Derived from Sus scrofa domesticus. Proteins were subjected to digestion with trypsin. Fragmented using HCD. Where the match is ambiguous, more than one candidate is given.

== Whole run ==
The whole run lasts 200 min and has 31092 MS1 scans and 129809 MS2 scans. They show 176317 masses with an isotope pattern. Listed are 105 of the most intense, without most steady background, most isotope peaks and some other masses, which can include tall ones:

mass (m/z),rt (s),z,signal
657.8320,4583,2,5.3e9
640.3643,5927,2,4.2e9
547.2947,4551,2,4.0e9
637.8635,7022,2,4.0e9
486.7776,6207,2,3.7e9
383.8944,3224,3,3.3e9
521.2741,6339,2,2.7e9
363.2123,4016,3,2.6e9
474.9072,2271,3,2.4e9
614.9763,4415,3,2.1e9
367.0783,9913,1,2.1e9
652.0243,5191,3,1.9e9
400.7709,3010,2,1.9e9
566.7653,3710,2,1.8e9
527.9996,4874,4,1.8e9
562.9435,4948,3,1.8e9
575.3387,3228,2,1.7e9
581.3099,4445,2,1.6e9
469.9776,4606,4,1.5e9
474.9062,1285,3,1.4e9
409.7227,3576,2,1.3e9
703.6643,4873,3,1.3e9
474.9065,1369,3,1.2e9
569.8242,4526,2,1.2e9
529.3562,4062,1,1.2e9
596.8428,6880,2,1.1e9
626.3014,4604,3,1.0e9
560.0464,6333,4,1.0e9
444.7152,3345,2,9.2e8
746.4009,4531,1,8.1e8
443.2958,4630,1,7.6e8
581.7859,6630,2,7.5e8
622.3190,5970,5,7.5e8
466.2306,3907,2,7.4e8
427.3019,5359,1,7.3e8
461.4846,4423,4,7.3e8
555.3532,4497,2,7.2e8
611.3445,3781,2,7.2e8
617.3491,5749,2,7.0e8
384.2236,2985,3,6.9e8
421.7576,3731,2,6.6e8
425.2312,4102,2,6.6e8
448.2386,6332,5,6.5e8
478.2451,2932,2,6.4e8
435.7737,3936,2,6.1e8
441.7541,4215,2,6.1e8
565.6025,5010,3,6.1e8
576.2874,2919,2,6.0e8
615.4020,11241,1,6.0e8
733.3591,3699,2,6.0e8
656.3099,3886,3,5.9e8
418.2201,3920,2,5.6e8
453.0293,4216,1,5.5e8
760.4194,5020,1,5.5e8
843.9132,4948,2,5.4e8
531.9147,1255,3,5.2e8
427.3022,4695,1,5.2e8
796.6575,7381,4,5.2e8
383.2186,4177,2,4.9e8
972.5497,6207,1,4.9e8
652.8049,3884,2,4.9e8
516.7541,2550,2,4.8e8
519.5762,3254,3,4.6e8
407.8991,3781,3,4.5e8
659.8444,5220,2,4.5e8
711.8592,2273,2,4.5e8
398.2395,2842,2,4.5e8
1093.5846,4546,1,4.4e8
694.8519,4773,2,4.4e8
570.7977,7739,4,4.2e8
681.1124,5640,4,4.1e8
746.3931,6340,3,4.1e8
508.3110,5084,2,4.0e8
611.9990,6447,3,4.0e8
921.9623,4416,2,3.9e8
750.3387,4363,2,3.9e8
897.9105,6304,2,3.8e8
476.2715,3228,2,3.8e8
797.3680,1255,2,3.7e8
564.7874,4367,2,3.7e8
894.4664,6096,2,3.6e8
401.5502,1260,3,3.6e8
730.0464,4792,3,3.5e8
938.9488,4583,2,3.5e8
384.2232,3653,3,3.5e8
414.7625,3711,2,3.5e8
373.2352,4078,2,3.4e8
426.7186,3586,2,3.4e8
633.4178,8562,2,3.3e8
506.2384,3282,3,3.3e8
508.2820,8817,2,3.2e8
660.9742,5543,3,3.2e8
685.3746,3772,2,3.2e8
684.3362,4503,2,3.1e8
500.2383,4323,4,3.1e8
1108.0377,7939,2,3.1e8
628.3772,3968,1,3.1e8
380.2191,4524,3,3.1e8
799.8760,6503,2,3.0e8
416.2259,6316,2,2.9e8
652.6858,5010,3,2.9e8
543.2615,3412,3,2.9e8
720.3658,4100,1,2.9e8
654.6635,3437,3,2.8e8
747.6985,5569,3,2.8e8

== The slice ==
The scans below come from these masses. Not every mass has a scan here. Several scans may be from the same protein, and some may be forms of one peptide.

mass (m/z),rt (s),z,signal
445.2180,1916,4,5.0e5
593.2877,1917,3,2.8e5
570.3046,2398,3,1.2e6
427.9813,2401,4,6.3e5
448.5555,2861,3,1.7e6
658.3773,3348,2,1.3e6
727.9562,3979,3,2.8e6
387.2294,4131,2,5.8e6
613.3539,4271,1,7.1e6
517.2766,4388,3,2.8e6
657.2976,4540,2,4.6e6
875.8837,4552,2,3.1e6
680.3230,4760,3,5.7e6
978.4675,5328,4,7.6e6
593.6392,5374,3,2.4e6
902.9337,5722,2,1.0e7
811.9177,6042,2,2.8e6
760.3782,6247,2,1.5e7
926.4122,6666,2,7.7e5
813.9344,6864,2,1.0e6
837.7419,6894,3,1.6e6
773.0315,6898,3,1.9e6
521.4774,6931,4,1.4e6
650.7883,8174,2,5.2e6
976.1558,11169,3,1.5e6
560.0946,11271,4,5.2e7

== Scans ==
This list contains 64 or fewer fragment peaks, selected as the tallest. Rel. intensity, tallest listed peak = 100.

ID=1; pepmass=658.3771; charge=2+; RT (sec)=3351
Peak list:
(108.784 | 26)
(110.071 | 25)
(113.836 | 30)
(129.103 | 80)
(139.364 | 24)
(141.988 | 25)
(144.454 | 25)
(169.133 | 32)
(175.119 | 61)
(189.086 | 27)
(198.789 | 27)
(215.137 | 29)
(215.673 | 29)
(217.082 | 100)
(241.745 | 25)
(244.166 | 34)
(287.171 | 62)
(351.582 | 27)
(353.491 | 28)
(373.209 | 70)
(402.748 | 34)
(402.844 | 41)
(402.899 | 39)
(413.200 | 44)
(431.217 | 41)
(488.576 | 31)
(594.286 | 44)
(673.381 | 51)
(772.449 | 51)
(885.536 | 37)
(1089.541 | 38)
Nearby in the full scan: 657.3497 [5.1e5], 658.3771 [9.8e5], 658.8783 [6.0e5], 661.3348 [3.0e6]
Match: SEITLVATKPEK, probability 0.90
Ions assigned: 129.103: y(1)-H2O+ | 189.086: a(2)+ | 217.082: b(2)+ | 373.209: y(3)+ | 413.200: b(4)-H2O+ | 431.217: b(4)+ | 673.381: y(6)+ | 772.449: y(7)+ | 885.536: y(8)+

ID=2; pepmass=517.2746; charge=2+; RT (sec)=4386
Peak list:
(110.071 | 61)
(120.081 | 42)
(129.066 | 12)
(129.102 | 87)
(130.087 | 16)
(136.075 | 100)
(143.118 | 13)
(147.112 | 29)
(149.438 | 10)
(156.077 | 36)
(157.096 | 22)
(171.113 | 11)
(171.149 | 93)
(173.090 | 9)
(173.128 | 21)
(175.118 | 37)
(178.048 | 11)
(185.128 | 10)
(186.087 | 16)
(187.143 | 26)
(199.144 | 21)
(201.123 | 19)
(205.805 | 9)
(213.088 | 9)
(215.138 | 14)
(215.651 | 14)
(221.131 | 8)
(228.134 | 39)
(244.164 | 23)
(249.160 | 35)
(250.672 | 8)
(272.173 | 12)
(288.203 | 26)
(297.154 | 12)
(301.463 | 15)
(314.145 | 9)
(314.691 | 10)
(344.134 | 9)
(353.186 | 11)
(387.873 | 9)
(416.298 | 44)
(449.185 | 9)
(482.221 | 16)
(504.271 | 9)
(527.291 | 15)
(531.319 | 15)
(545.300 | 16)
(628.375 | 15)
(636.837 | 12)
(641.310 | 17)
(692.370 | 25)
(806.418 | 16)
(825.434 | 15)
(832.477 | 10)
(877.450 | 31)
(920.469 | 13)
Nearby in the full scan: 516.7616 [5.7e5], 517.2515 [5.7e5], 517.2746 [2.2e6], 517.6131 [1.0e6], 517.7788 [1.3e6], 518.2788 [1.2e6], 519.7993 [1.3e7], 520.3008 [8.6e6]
Match: GVANFQLER, probability 0.80
Ions assigned: 120.081: imm F | 129.102: a(2)+ | 157.096: b(2)+ | 175.118: y(1)+ | 228.134: b(3)+ | 527.291: y(4)-H2O+ | 545.300: y(4)+ | 692.370: y(5)+ | 806.418: y(6)+ | 877.450: y(7)+

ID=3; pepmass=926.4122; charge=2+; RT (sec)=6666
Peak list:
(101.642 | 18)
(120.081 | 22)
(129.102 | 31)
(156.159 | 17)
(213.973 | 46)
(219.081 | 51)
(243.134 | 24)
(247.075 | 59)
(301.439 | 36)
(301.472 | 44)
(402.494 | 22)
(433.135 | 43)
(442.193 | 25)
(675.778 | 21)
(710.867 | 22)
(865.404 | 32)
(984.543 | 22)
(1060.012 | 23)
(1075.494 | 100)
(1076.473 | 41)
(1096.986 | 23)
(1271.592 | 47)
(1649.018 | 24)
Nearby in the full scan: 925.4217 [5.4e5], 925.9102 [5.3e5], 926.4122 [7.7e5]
Match: DMADFPVPTQDVTGDDK with an M+1 precursor, probability 0.90
Ions assigned: 120.081: imm F | 129.102: y(1)-H2O+ | 219.081: a(2)+ | 247.075: b(2)+ | 433.135: b(4)+ | 442.193: internal PTQD | 1075.494: y(10)+ | 1271.592: y(12)+

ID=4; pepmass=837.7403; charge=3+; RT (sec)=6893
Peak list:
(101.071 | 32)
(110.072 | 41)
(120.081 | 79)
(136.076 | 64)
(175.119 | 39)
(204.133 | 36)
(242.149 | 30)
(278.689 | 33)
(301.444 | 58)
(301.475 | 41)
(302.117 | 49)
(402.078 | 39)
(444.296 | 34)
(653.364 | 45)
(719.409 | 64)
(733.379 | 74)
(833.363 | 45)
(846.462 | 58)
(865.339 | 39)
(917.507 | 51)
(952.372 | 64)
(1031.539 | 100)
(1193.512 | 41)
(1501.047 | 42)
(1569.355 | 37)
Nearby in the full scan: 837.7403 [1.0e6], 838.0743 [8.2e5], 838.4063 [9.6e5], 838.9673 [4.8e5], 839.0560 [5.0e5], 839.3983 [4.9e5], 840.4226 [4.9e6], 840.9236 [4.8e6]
Match: RTMMAC(+57.02)GGSIQTSVNALSSDVLGR, probability 0.90
Ions assigned: 101.071: imm Q | 175.119: y(1)+ | 242.149: internal IQ | 444.296: y(4)+ | 733.379: y(7)+ | 833.363: b(16)++ | 846.462: y(8)+ | 865.339: b(8)+ | 917.507: y(9)+ | 952.372: b(9)+ | 1031.539: y(10)+ | 1193.512: b(11)+

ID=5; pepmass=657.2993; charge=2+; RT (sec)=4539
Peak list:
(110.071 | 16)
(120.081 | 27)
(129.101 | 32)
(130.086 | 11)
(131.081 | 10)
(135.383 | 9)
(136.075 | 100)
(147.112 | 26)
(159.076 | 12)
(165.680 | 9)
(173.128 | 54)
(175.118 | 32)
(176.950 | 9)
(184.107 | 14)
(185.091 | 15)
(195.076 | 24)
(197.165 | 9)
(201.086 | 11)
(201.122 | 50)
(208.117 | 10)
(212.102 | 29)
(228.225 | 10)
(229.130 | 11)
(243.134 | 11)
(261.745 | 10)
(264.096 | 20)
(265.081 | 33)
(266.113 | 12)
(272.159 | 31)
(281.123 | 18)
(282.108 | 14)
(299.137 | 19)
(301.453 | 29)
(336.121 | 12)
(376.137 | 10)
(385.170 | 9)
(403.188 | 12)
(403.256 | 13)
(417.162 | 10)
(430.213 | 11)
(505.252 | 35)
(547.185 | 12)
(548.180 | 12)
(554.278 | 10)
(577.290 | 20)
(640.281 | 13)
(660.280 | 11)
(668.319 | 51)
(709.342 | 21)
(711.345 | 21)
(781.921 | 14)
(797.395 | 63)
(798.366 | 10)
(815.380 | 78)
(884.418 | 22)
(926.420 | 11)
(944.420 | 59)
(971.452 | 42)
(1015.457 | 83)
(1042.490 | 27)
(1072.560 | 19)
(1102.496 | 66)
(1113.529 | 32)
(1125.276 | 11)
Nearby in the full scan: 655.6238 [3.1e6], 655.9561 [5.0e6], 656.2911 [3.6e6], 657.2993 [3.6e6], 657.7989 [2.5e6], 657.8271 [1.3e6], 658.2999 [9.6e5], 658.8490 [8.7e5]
Match: NPSAEFYC(+57.02)VAR, probability 0.99
Ions assigned: 120.081: imm F | 131.081: internal SA-CO | 136.075: imm Y | 159.076: internal SA | 175.118: y(1)+ | 184.107: a(2)+ | 185.091: internal PS | 195.076: b(2)-NH3+ | 201.086: internal AE | 212.102: b(2)+ | 229.130: y(2)-NH3+ | 281.123: b(3)-H2O+ | 282.108: b(3)-NH3+ | 299.137: b(3)+ | 385.170: internal PSAE | 505.252: y(4)+ | 668.319: y(5)+ | 798.366: y(6)-NH3+ | 815.380: y(6)+ | 926.420: y(7)-H2O+ | 944.420: y(7)+ | 1015.457: y(8)+ | 1102.496: y(9)+

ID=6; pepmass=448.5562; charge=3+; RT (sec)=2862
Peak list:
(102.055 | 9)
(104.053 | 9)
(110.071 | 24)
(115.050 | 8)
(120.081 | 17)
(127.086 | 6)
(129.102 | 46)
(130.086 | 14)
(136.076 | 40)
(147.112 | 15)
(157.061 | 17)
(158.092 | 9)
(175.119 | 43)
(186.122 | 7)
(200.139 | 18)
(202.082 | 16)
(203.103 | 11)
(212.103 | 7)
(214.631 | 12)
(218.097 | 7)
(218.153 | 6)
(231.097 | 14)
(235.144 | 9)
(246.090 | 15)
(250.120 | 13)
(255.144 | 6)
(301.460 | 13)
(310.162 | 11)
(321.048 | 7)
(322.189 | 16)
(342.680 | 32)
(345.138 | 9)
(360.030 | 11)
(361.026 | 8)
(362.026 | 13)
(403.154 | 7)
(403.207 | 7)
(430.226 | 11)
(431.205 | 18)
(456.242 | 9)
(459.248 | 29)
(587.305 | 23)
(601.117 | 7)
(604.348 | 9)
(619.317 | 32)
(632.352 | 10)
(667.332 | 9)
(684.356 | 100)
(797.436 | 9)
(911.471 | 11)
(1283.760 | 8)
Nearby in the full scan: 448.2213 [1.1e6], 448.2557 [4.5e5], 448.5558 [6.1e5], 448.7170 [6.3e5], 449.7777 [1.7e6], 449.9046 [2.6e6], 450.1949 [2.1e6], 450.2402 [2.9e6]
Match: SNTENLPQHFR with an M+1 precursor, probability 0.99
Ions assigned: 102.055: imm E | 110.071: imm H | 120.081: imm F | 158.092: y(1)-NH3+ | 175.119: y(1)+ | 202.082: b(2)+ | 203.103: internal TE-CO | 231.097: internal TE | 322.189: y(2)+ | 342.680: y(5)++ | 345.138: internal NTE | 456.242: y(7)++ | 459.248: y(3)+ | 587.305: y(4)+ | 619.317: y(10)-H2O++ | 667.332: y(5)-NH3+ | 684.356: y(5)+ | 797.436: y(6)+ | 911.471: y(7)+

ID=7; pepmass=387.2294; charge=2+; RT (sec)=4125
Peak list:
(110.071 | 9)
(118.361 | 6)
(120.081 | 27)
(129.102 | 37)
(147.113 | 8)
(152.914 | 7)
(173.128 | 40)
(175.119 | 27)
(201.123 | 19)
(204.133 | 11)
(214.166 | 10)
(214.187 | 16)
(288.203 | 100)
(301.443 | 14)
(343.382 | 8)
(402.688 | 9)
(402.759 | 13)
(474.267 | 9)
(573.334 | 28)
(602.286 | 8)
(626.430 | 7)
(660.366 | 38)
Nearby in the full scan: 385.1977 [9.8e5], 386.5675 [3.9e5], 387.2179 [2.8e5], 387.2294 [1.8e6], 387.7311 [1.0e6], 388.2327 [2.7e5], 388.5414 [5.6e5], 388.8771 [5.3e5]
Match: LSVADIR, probability 0.98
Ions assigned: 173.128: a(2)+ | 175.119: y(1)+ | 201.123: b(2)+ | 288.203: y(2)+ | 474.267: y(4)+ | 573.334: y(5)+ | 660.366: y(6)+

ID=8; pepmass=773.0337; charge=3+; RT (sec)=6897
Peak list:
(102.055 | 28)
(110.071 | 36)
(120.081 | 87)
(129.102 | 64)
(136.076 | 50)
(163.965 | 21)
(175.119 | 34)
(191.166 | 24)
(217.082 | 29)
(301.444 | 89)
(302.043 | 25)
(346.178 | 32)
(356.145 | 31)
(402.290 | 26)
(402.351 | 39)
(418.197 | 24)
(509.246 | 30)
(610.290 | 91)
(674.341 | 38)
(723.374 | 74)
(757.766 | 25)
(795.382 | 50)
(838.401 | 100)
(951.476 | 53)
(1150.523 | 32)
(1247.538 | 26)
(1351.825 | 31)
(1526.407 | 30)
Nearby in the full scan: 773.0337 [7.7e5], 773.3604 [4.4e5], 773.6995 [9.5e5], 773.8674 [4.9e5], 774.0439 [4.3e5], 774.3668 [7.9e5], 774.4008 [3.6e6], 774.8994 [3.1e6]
Match: KPGMFFSPEESELDLTYGNR, probability 0.90
Ions assigned: 102.055: imm E | 120.081: imm F | 136.076: imm Y | 175.119: y(1)+ | 217.082: internal ES | 346.178: y(3)+ | 356.145: internal PEE | 509.246: y(4)+ | 610.290: y(5)+ | 723.374: y(6)+ | 795.382: b(7)+ | 838.401: y(7)+ | 951.476: y(8)+ | 1150.523: b(10)+

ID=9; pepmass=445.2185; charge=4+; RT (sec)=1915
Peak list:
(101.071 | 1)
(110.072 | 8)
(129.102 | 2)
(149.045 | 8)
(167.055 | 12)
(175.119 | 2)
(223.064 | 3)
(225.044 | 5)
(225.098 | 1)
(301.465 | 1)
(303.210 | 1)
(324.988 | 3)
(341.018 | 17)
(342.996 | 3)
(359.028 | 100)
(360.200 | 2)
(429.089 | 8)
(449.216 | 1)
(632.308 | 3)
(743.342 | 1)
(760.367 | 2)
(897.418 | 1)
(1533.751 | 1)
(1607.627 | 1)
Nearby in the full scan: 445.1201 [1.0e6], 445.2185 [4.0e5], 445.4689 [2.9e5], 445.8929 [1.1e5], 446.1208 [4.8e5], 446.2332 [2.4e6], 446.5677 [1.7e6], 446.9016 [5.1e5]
Match: LNSHMNALHQGSQANR, probability 0.90
Ions assigned: 101.071: imm Q | 110.072: imm H | 175.119: y(1)+ | 360.200: y(3)+ | 449.216: y(8)++ | 632.308: y(6)+ | 743.342: y(7)-NH3+ | 760.367: y(7)+ | 897.418: y(8)+

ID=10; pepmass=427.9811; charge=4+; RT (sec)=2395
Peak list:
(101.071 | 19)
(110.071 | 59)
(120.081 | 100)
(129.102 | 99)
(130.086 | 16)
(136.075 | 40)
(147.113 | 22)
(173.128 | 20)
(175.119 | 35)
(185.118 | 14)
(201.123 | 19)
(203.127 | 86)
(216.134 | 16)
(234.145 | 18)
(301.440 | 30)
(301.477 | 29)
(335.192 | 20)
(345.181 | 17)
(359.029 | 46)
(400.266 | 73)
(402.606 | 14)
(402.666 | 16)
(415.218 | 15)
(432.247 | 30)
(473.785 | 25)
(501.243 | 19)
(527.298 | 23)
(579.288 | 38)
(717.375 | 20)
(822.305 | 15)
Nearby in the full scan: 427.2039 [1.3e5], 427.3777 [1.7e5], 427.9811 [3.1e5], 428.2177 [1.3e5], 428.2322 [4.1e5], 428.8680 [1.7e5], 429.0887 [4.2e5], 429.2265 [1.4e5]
Match: KFQNFQAKPSTPTSK, probability 0.90
Ions assigned: 101.071: imm Q | 120.081: imm F | 129.102: y(1)-H2O+ | 130.086: y(1)-NH3+ | 147.113: y(1)+ | 216.134: y(2)-H2O+ | 234.145: y(2)+ | 335.192: y(3)+ | 415.218: y(4)-NH3+ | 432.247: y(4)+ | 501.243: b(4)-NH3+ | 717.375: y(7)+

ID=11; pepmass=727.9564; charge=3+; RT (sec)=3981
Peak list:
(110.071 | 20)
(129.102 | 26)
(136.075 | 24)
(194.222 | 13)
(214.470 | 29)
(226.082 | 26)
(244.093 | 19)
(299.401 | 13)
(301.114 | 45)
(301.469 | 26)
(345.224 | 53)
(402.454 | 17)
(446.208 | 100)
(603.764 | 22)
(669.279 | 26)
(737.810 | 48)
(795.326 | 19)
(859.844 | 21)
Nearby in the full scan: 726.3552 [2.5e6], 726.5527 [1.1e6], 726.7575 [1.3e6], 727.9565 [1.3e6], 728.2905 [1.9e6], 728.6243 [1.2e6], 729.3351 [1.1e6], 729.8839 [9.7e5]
Match: (+42.01)-SNGYEDHMAEDC(+57.02)RDDIGR, probability 0.99
Ions assigned: 110.071: imm H | 136.075: imm Y | 226.082: b(2)-H2O+ | 244.093: b(2)+ | 301.114: b(3)+ | 345.224: y(3)+ | 446.208: y(7)++ | 603.764: y(10)++ | 669.279: y(11)++ | 737.810: y(12)++ | 795.326: y(13)++ | 859.844: y(14)++

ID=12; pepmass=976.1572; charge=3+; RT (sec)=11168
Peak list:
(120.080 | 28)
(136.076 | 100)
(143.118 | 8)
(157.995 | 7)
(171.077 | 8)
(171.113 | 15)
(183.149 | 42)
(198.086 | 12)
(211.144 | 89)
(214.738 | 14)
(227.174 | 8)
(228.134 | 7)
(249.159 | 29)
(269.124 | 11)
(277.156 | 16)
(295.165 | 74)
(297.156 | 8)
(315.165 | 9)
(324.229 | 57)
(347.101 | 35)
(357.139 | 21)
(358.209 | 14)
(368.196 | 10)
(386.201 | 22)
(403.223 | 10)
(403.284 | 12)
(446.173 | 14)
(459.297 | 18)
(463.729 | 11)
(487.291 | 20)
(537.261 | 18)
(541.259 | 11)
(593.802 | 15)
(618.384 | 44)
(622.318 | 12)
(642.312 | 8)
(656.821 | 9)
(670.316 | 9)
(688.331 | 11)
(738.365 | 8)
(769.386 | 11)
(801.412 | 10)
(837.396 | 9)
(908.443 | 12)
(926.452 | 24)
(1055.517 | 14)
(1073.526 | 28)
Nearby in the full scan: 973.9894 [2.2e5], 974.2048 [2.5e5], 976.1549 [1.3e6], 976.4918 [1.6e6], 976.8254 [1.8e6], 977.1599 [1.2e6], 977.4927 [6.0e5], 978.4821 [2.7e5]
Match: VAGSAPSGDLAFLGSTMSTLC(+57.02)GEVPLLYI, probability 0.90
Ions assigned: 120.080: imm F | 136.076: imm Y | 143.118: a(2)+ | 171.113: b(2)+ | 183.149: internal PL-CO | 211.144: internal PL | 227.174: internal LL | 228.134: b(3)+ | 277.156: y(2)-H2O+ | 295.165: y(2)+ | 297.156: b(4)-H2O+ | 315.165: b(4)+ | 324.229: internal PLL | 347.101: internal C(+57.02)GE | 357.139: internal PSGD | 358.209: a(5)+ | 368.196: b(5)-H2O+ | 386.201: b(5)+ | 446.173: internal C(+57.02)GEV | 487.291: internal PLLY | 541.259: internal PSGDLA | 618.384: y(5)+ | 837.396: b(10)-H2O+ | 908.443: b(11)-H2O+ | 926.452: b(11)+ | 1055.517: b(12)-H2O+ | 1073.526: b(12)+

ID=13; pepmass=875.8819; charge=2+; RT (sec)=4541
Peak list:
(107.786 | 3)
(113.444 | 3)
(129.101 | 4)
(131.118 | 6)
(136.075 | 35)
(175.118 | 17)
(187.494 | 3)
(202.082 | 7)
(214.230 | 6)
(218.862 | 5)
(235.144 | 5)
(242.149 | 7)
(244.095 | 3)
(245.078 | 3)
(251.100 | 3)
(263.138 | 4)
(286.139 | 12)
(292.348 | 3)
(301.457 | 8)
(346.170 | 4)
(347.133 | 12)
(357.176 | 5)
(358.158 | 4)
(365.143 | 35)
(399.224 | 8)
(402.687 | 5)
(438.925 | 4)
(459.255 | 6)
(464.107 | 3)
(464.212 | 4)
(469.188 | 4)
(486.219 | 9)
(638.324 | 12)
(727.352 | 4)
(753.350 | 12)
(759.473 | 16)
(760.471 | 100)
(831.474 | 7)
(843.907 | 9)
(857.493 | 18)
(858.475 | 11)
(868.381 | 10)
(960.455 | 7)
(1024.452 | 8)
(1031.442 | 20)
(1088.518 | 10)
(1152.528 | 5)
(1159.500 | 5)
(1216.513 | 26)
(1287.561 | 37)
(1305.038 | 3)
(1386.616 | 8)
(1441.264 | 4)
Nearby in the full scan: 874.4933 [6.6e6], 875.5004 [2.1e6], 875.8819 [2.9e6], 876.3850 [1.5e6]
Match: NSYVAGQYDDAASYAR, probability 0.90
Ions assigned: 136.075: imm Y | 175.118: y(1)+ | 202.082: b(2)+ | 235.144: internal YV-CO | 251.100: internal SY | 263.138: internal YV | 347.133: b(3)-H2O+ | 365.143: b(3)+ | 464.212: b(4)+ | 638.324: y(6)+ | 753.350: y(7)+ | 868.381: y(8)+ | 1031.442: y(9)+ | 1159.500: y(10)+ | 1216.513: y(11)+ | 1287.561: y(12)+ | 1386.616: y(13)+

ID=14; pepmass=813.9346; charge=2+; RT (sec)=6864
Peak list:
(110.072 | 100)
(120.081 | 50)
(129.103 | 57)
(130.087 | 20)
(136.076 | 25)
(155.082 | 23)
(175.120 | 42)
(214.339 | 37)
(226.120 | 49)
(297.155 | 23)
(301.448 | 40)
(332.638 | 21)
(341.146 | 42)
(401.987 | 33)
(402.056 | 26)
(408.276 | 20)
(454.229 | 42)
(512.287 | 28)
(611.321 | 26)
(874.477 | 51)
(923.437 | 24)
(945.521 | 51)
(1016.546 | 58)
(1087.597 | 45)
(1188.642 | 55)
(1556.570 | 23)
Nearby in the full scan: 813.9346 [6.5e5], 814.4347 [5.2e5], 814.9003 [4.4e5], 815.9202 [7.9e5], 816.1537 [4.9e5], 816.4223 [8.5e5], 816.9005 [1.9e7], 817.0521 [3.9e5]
Match: AAPGAATAAAGPVADLFR, probability 0.90
Ions assigned: 120.081: imm F | 175.120: y(1)+ | 226.120: internal APG | 297.155: b(4)+ | 611.321: b(8)+ | 874.477: y(8)+ | 945.521: y(9)+ | 1016.546: y(10)+ | 1087.597: y(11)+ | 1188.642: y(12)+

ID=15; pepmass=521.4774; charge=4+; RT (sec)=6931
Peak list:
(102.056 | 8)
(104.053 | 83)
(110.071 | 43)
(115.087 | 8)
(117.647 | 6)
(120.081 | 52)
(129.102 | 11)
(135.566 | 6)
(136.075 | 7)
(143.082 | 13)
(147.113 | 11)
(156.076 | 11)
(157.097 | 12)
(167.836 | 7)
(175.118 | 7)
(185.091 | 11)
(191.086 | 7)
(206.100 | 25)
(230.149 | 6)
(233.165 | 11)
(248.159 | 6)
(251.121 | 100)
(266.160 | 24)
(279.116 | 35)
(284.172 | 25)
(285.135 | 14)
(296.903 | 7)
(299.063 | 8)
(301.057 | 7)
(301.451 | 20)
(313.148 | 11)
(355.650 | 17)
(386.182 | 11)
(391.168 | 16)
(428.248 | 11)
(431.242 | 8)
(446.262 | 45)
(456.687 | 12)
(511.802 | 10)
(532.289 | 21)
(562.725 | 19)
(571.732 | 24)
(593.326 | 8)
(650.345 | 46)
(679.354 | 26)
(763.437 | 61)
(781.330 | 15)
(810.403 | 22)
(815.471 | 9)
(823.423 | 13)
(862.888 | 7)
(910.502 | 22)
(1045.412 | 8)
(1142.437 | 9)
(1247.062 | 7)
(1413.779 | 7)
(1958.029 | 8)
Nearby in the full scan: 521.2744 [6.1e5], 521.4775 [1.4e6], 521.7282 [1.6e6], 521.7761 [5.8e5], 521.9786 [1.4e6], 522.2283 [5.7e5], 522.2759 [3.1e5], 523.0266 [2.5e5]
Match: PSQMEHAMETMMFTFHK, probability 0.99
Ions assigned: 102.056: imm E | 104.053: imm M | 110.071: imm H | 120.081: imm F | 129.102: y(1)-H2O+ | 147.113: y(1)+ | 157.097: a(2)+ | 185.091: b(2)+ | 266.160: y(2)-H2O+ | 284.172: y(2)+ | 285.135: internal FH | 313.148: b(3)+ | 355.650: b(6)++ | 386.182: internal TFH | 391.168: b(7)++ | 431.242: y(3)+ | 456.687: b(8)++ | 532.289: y(4)+ | 562.725: b(10)-H2O++ | 571.732: b(10)++ | 679.354: y(5)+ | 781.330: b(7)+ | 810.403: y(6)+
Likely interfering peptide: MFLGFPTTK, 2+, precursor 521.27. Ions: 248.159: y(2)+ | 279.116: b(2)+ | 446.262: y(4)+ | 593.326: y(5)+ | 763.437: y(7)+ | 910.502: y(8)+

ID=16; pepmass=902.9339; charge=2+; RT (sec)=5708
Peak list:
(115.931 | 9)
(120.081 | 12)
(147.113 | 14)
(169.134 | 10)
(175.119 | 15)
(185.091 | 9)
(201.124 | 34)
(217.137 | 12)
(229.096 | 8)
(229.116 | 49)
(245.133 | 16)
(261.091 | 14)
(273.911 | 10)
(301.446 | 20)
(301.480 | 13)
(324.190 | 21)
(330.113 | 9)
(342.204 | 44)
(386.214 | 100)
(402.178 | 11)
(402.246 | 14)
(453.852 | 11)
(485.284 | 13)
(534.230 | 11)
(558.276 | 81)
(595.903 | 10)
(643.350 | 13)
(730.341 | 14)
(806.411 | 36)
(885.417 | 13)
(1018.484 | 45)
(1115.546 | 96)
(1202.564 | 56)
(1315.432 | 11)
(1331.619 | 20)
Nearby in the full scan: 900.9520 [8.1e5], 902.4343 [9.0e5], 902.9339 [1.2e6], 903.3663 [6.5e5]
Match: EVLMESPPDYSAVPGGR with an M+1 precursor, probability 0.99
Ions assigned: 175.119: y(1)+ | 185.091: internal SP | 201.124: a(2)+ | 217.137: internal LM-CO | 229.116: b(2)+ | 245.133: internal LM | 261.091: internal ME | 324.190: b(3)-H2O+ | 342.204: b(3)+ | 386.214: y(4)+ | 485.284: y(5)+ | 558.276: y(11)++ | 643.350: y(7)+ | 806.411: y(8)+ | 1018.484: y(10)+ | 1115.546: y(11)+ | 1202.564: y(12)+ | 1331.619: y(13)+

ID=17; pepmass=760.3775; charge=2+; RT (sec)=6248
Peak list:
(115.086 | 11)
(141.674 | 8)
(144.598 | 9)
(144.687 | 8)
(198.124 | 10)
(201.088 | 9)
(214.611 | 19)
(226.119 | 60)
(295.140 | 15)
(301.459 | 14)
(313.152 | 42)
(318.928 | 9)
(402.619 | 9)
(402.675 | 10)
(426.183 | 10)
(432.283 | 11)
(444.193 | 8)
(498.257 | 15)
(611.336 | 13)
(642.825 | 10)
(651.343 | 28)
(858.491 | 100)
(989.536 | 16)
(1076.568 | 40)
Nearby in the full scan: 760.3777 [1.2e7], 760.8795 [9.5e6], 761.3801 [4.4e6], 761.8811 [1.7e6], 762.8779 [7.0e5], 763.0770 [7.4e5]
Match: MSPQSMPSLEALTK, probability 0.90
Ions assigned: 198.124: internal PQ-CO | 201.088: internal EA | 226.119: internal PQ | 295.140: internal SPQ-H2O | 313.152: internal SPQ | 426.183: b(4)-H2O+ | 432.283: y(4)+ | 444.193: b(4)+ | 498.257: internal PSLEA | 642.825: y(12)-NH3++ | 651.343: y(12)++ | 858.491: y(8)+ | 989.536: y(9)+ | 1076.568: y(10)+

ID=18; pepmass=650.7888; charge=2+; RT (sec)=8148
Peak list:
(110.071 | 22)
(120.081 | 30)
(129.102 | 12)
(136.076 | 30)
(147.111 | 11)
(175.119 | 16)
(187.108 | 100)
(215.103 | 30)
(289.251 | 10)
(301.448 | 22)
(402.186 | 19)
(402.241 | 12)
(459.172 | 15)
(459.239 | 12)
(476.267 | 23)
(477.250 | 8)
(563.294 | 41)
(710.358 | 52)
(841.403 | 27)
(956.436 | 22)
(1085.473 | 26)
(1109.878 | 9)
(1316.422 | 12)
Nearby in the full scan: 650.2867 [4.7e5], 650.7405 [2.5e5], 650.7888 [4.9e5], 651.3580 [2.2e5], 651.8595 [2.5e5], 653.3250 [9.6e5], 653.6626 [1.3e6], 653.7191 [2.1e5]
Match: DVEDMFSPFGR with an M+1 precursor, probability 0.99
Ions assigned: 120.081: imm F | 175.119: y(1)+ | 187.108: a(2)+ | 215.103: b(2)+ | 459.172: b(4)+ | 459.239: y(4)-NH3+ | 476.267: y(4)+ | 563.294: y(5)+ | 710.358: y(6)+ | 841.403: y(7)+ | 956.436: y(8)+ | 1085.473: y(9)+

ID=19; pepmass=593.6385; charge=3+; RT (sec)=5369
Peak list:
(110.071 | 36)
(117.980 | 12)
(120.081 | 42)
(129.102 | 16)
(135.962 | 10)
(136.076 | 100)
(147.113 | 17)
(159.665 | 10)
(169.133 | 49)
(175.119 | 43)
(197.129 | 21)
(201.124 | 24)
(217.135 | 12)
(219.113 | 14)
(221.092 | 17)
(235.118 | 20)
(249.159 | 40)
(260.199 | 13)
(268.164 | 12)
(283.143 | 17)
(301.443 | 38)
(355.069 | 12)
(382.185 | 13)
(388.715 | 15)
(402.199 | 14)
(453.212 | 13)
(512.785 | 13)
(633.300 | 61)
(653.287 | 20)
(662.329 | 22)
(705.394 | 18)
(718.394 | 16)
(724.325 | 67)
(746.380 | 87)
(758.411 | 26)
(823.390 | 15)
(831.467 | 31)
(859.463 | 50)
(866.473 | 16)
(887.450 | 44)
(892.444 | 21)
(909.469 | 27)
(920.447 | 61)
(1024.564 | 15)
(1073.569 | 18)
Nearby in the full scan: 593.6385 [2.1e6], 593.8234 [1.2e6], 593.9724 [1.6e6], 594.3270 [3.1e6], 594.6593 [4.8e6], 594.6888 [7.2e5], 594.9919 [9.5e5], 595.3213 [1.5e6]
Match: FAREEIIPVAAEYDR, probability 0.99
Ions assigned: 120.081: imm F | 136.076: imm Y | 169.133: internal PV-CO | 175.119: y(1)+ | 197.129: internal PV | 219.113: b(2)+ | 268.164: internal PVA | 453.212: y(3)+ | 633.300: b(5)+ | 653.287: y(5)+ | 724.325: y(6)+ | 746.380: b(6)+ | 823.390: y(7)+ | 831.467: a(7)+ | 859.463: b(7)+ | 920.447: y(8)+

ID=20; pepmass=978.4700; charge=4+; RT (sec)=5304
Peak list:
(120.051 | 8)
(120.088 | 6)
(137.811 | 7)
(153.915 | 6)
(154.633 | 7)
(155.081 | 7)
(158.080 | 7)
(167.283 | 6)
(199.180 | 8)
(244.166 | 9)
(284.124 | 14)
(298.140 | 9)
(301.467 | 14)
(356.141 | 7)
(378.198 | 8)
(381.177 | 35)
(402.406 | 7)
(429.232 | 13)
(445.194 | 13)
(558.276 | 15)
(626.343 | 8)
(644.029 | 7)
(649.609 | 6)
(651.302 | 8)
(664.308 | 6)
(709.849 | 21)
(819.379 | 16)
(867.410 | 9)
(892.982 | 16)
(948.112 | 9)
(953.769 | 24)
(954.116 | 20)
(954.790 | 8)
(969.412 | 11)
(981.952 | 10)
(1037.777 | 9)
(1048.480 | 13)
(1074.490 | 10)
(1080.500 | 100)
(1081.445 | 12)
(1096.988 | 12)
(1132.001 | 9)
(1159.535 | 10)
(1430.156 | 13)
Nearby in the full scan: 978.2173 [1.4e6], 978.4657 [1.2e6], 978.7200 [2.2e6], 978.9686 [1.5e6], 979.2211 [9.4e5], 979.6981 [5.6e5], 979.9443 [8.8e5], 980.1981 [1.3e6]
Match: LLDSLEPPGEPGPSTNITENDTVDGREEKPAASDSSGK with an M+1 precursor, probability 0.90
Ions assigned: 155.081: internal PG | 199.180: a(2)+ | 284.124: internal PGE | 378.198: y(4)+ | 381.177: internal EPPG | 429.232: b(4)+ | 445.194: internal DSLE | 651.302: y(7)+ | 709.849: y(14)++ | 819.379: y(9)+ | 867.410: y(17)++ | 953.769: y(28)+++ | 981.952: y(19)++ | 1080.500: y(32)+++ | 1096.988: y(21)++ | 1430.156: y(28)++

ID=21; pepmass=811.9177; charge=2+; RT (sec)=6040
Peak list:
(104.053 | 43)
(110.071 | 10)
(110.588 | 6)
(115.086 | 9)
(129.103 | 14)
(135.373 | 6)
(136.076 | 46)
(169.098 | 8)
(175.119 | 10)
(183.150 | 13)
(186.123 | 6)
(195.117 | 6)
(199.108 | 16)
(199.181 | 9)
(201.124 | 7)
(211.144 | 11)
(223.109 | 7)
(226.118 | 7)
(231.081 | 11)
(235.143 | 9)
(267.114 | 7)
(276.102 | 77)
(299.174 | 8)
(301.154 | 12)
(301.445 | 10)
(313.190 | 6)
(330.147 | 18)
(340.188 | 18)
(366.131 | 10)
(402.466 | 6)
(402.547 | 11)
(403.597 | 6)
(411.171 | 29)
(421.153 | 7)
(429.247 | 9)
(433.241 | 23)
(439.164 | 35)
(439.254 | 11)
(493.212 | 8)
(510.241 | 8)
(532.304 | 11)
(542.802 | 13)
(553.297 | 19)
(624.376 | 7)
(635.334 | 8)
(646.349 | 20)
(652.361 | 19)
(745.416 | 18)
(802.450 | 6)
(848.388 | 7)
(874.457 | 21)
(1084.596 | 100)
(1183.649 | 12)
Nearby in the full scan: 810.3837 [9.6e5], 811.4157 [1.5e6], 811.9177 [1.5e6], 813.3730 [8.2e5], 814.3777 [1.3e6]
Match: SGMYVPIEVNVSAQK with an M+1 precursor, probability 0.99
Ions assigned: 104.053: imm M | 129.103: y(1)-H2O+ | 136.076: imm Y | 183.150: internal PI-CO | 211.144: internal PI | 276.102: b(3)+ | 340.188: internal PIE | 411.171: a(4)+ | 421.153: b(4)-H2O+ | 433.241: y(4)+ | 439.164: b(4)+ | 439.254: internal VPIE | 532.304: y(5)+ | 542.802: y(10)++ | 553.297: internal PIEVN | 646.349: y(6)+ | 652.361: internal PIEVNV | 745.416: y(7)+ | 874.457: y(8)+ | 1084.596: y(10)+ | 1183.649: y(11)+

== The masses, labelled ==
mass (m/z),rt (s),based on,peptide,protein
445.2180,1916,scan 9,LNSHMNALHQGSQANR,Glucose-6-phosphate 1-dehydrogenase (A0A8D0QUQ2)
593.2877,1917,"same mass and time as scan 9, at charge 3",LNSHMNALHQGSQANR,Glucose-6-phosphate 1-dehydrogenase (A0A8D0QUQ2)
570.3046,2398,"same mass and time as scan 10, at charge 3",KFQNFQAKPSTPTSK,SP-C
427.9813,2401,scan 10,KFQNFQAKPSTPTSK,SP-C
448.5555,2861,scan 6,SNTENLPQHFR with an M+1 precursor,LIMA1
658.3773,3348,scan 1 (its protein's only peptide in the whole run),SEITLVATKPEK,Coatomer subunit gamma (A0A4X1VWZ7) (rests on one peptide)
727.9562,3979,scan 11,(+42.01)-SNGYEDHMAEDC(+57.02)RDDIGR,ELAVL1
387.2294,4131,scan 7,LSVADIR,Glucose-6-phosphate 1-dehydrogenase (A0A8D0QUQ2)
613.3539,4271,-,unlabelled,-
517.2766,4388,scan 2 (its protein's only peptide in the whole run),GVANFQLER (uncertain),"PB1 domain-containing protein (A0A8D1TUQ0), if the peptide is right (rests on one peptide)"
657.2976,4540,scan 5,NPSAEFYC(+57.02)VAR,GGCT
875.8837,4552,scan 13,NSYVAGQYDDAASYAR,Glucose-6-phosphate 1-dehydrogenase (A0A8D0QUQ2)
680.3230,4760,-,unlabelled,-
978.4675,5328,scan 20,LLDSLEPPGEPGPSTNITENDTVDGREEKPAASDSSGK with an M+1 precursor,TFG
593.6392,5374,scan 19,FAREEIIPVAAEYDR,ACADM
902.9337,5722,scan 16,EVLMESPPDYSAVPGGR with an M+1 precursor,SP-C
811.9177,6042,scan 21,SGMYVPIEVNVSAQK with an M+1 precursor,GGCT
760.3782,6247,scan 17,MSPQSMPSLEALTK,SP-C
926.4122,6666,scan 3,DMADFPVPTQDVTGDDK with an M+1 precursor,RALBP1 associated Eps domain containing 2 (A0A8D1NKY6)
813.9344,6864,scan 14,AAPGAATAAAGPVADLFR,RALBP1 associated Eps domain containing 2 (A0A8D1NKY6)
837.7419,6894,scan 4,RTMMAC(+57.02)GGSIQTSVNALSSDVLGR,CCT7
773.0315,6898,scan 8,KPGMFFSPEESELDLTYGNR,Glucose-6-phosphate 1-dehydrogenase (A0A8D0QUQ2)
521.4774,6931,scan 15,PSQMEHAMETMMFTFHK,S100A10
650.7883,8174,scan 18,DVEDMFSPFGR with an M+1 precursor,ELAVL1
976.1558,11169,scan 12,VAGSAPSGDLAFLGSTMSTLC(+57.02)GEVPLLYI,SP-C
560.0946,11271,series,"probably a PEG-type polymer or detergent, one of a series with steps of C2H4O",-

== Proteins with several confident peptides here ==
- Scans 3 and 14: 2 peptides of RALBP1 associated Eps domain containing 2 (A0A8D1NKY6). These scans cover residues 50-67 and 397-413 of its 644 residues.
- Scans 5 and 21: 2 peptides of Gamma-glutamylcyclotransferase (GGCT, A0A8D0ZGK5). These scans cover residues 35-45 and 102-116 of its 188 residues.
- Scans 7, 8, 9 and 13: 4 peptides of Glucose-6-phosphate 1-dehydrogenase (A0A8D0QUQ2). These scans cover residues 75-81, 105-136 and 408-427 of its 572 residues.
- Scans 10, 12, 16 and 17: 4 peptides of Surfactant protein C (SP-C, Q1XFL4). These scans cover residues 7-23, 126-154 and 162-190 of its 190 residues.
- Scans 11 and 18: 2 peptides of ELAV-like protein (ELAVL1, A0A8D1MVT4). These scans cover residues 2-19 and 121-131 of its 326 residues.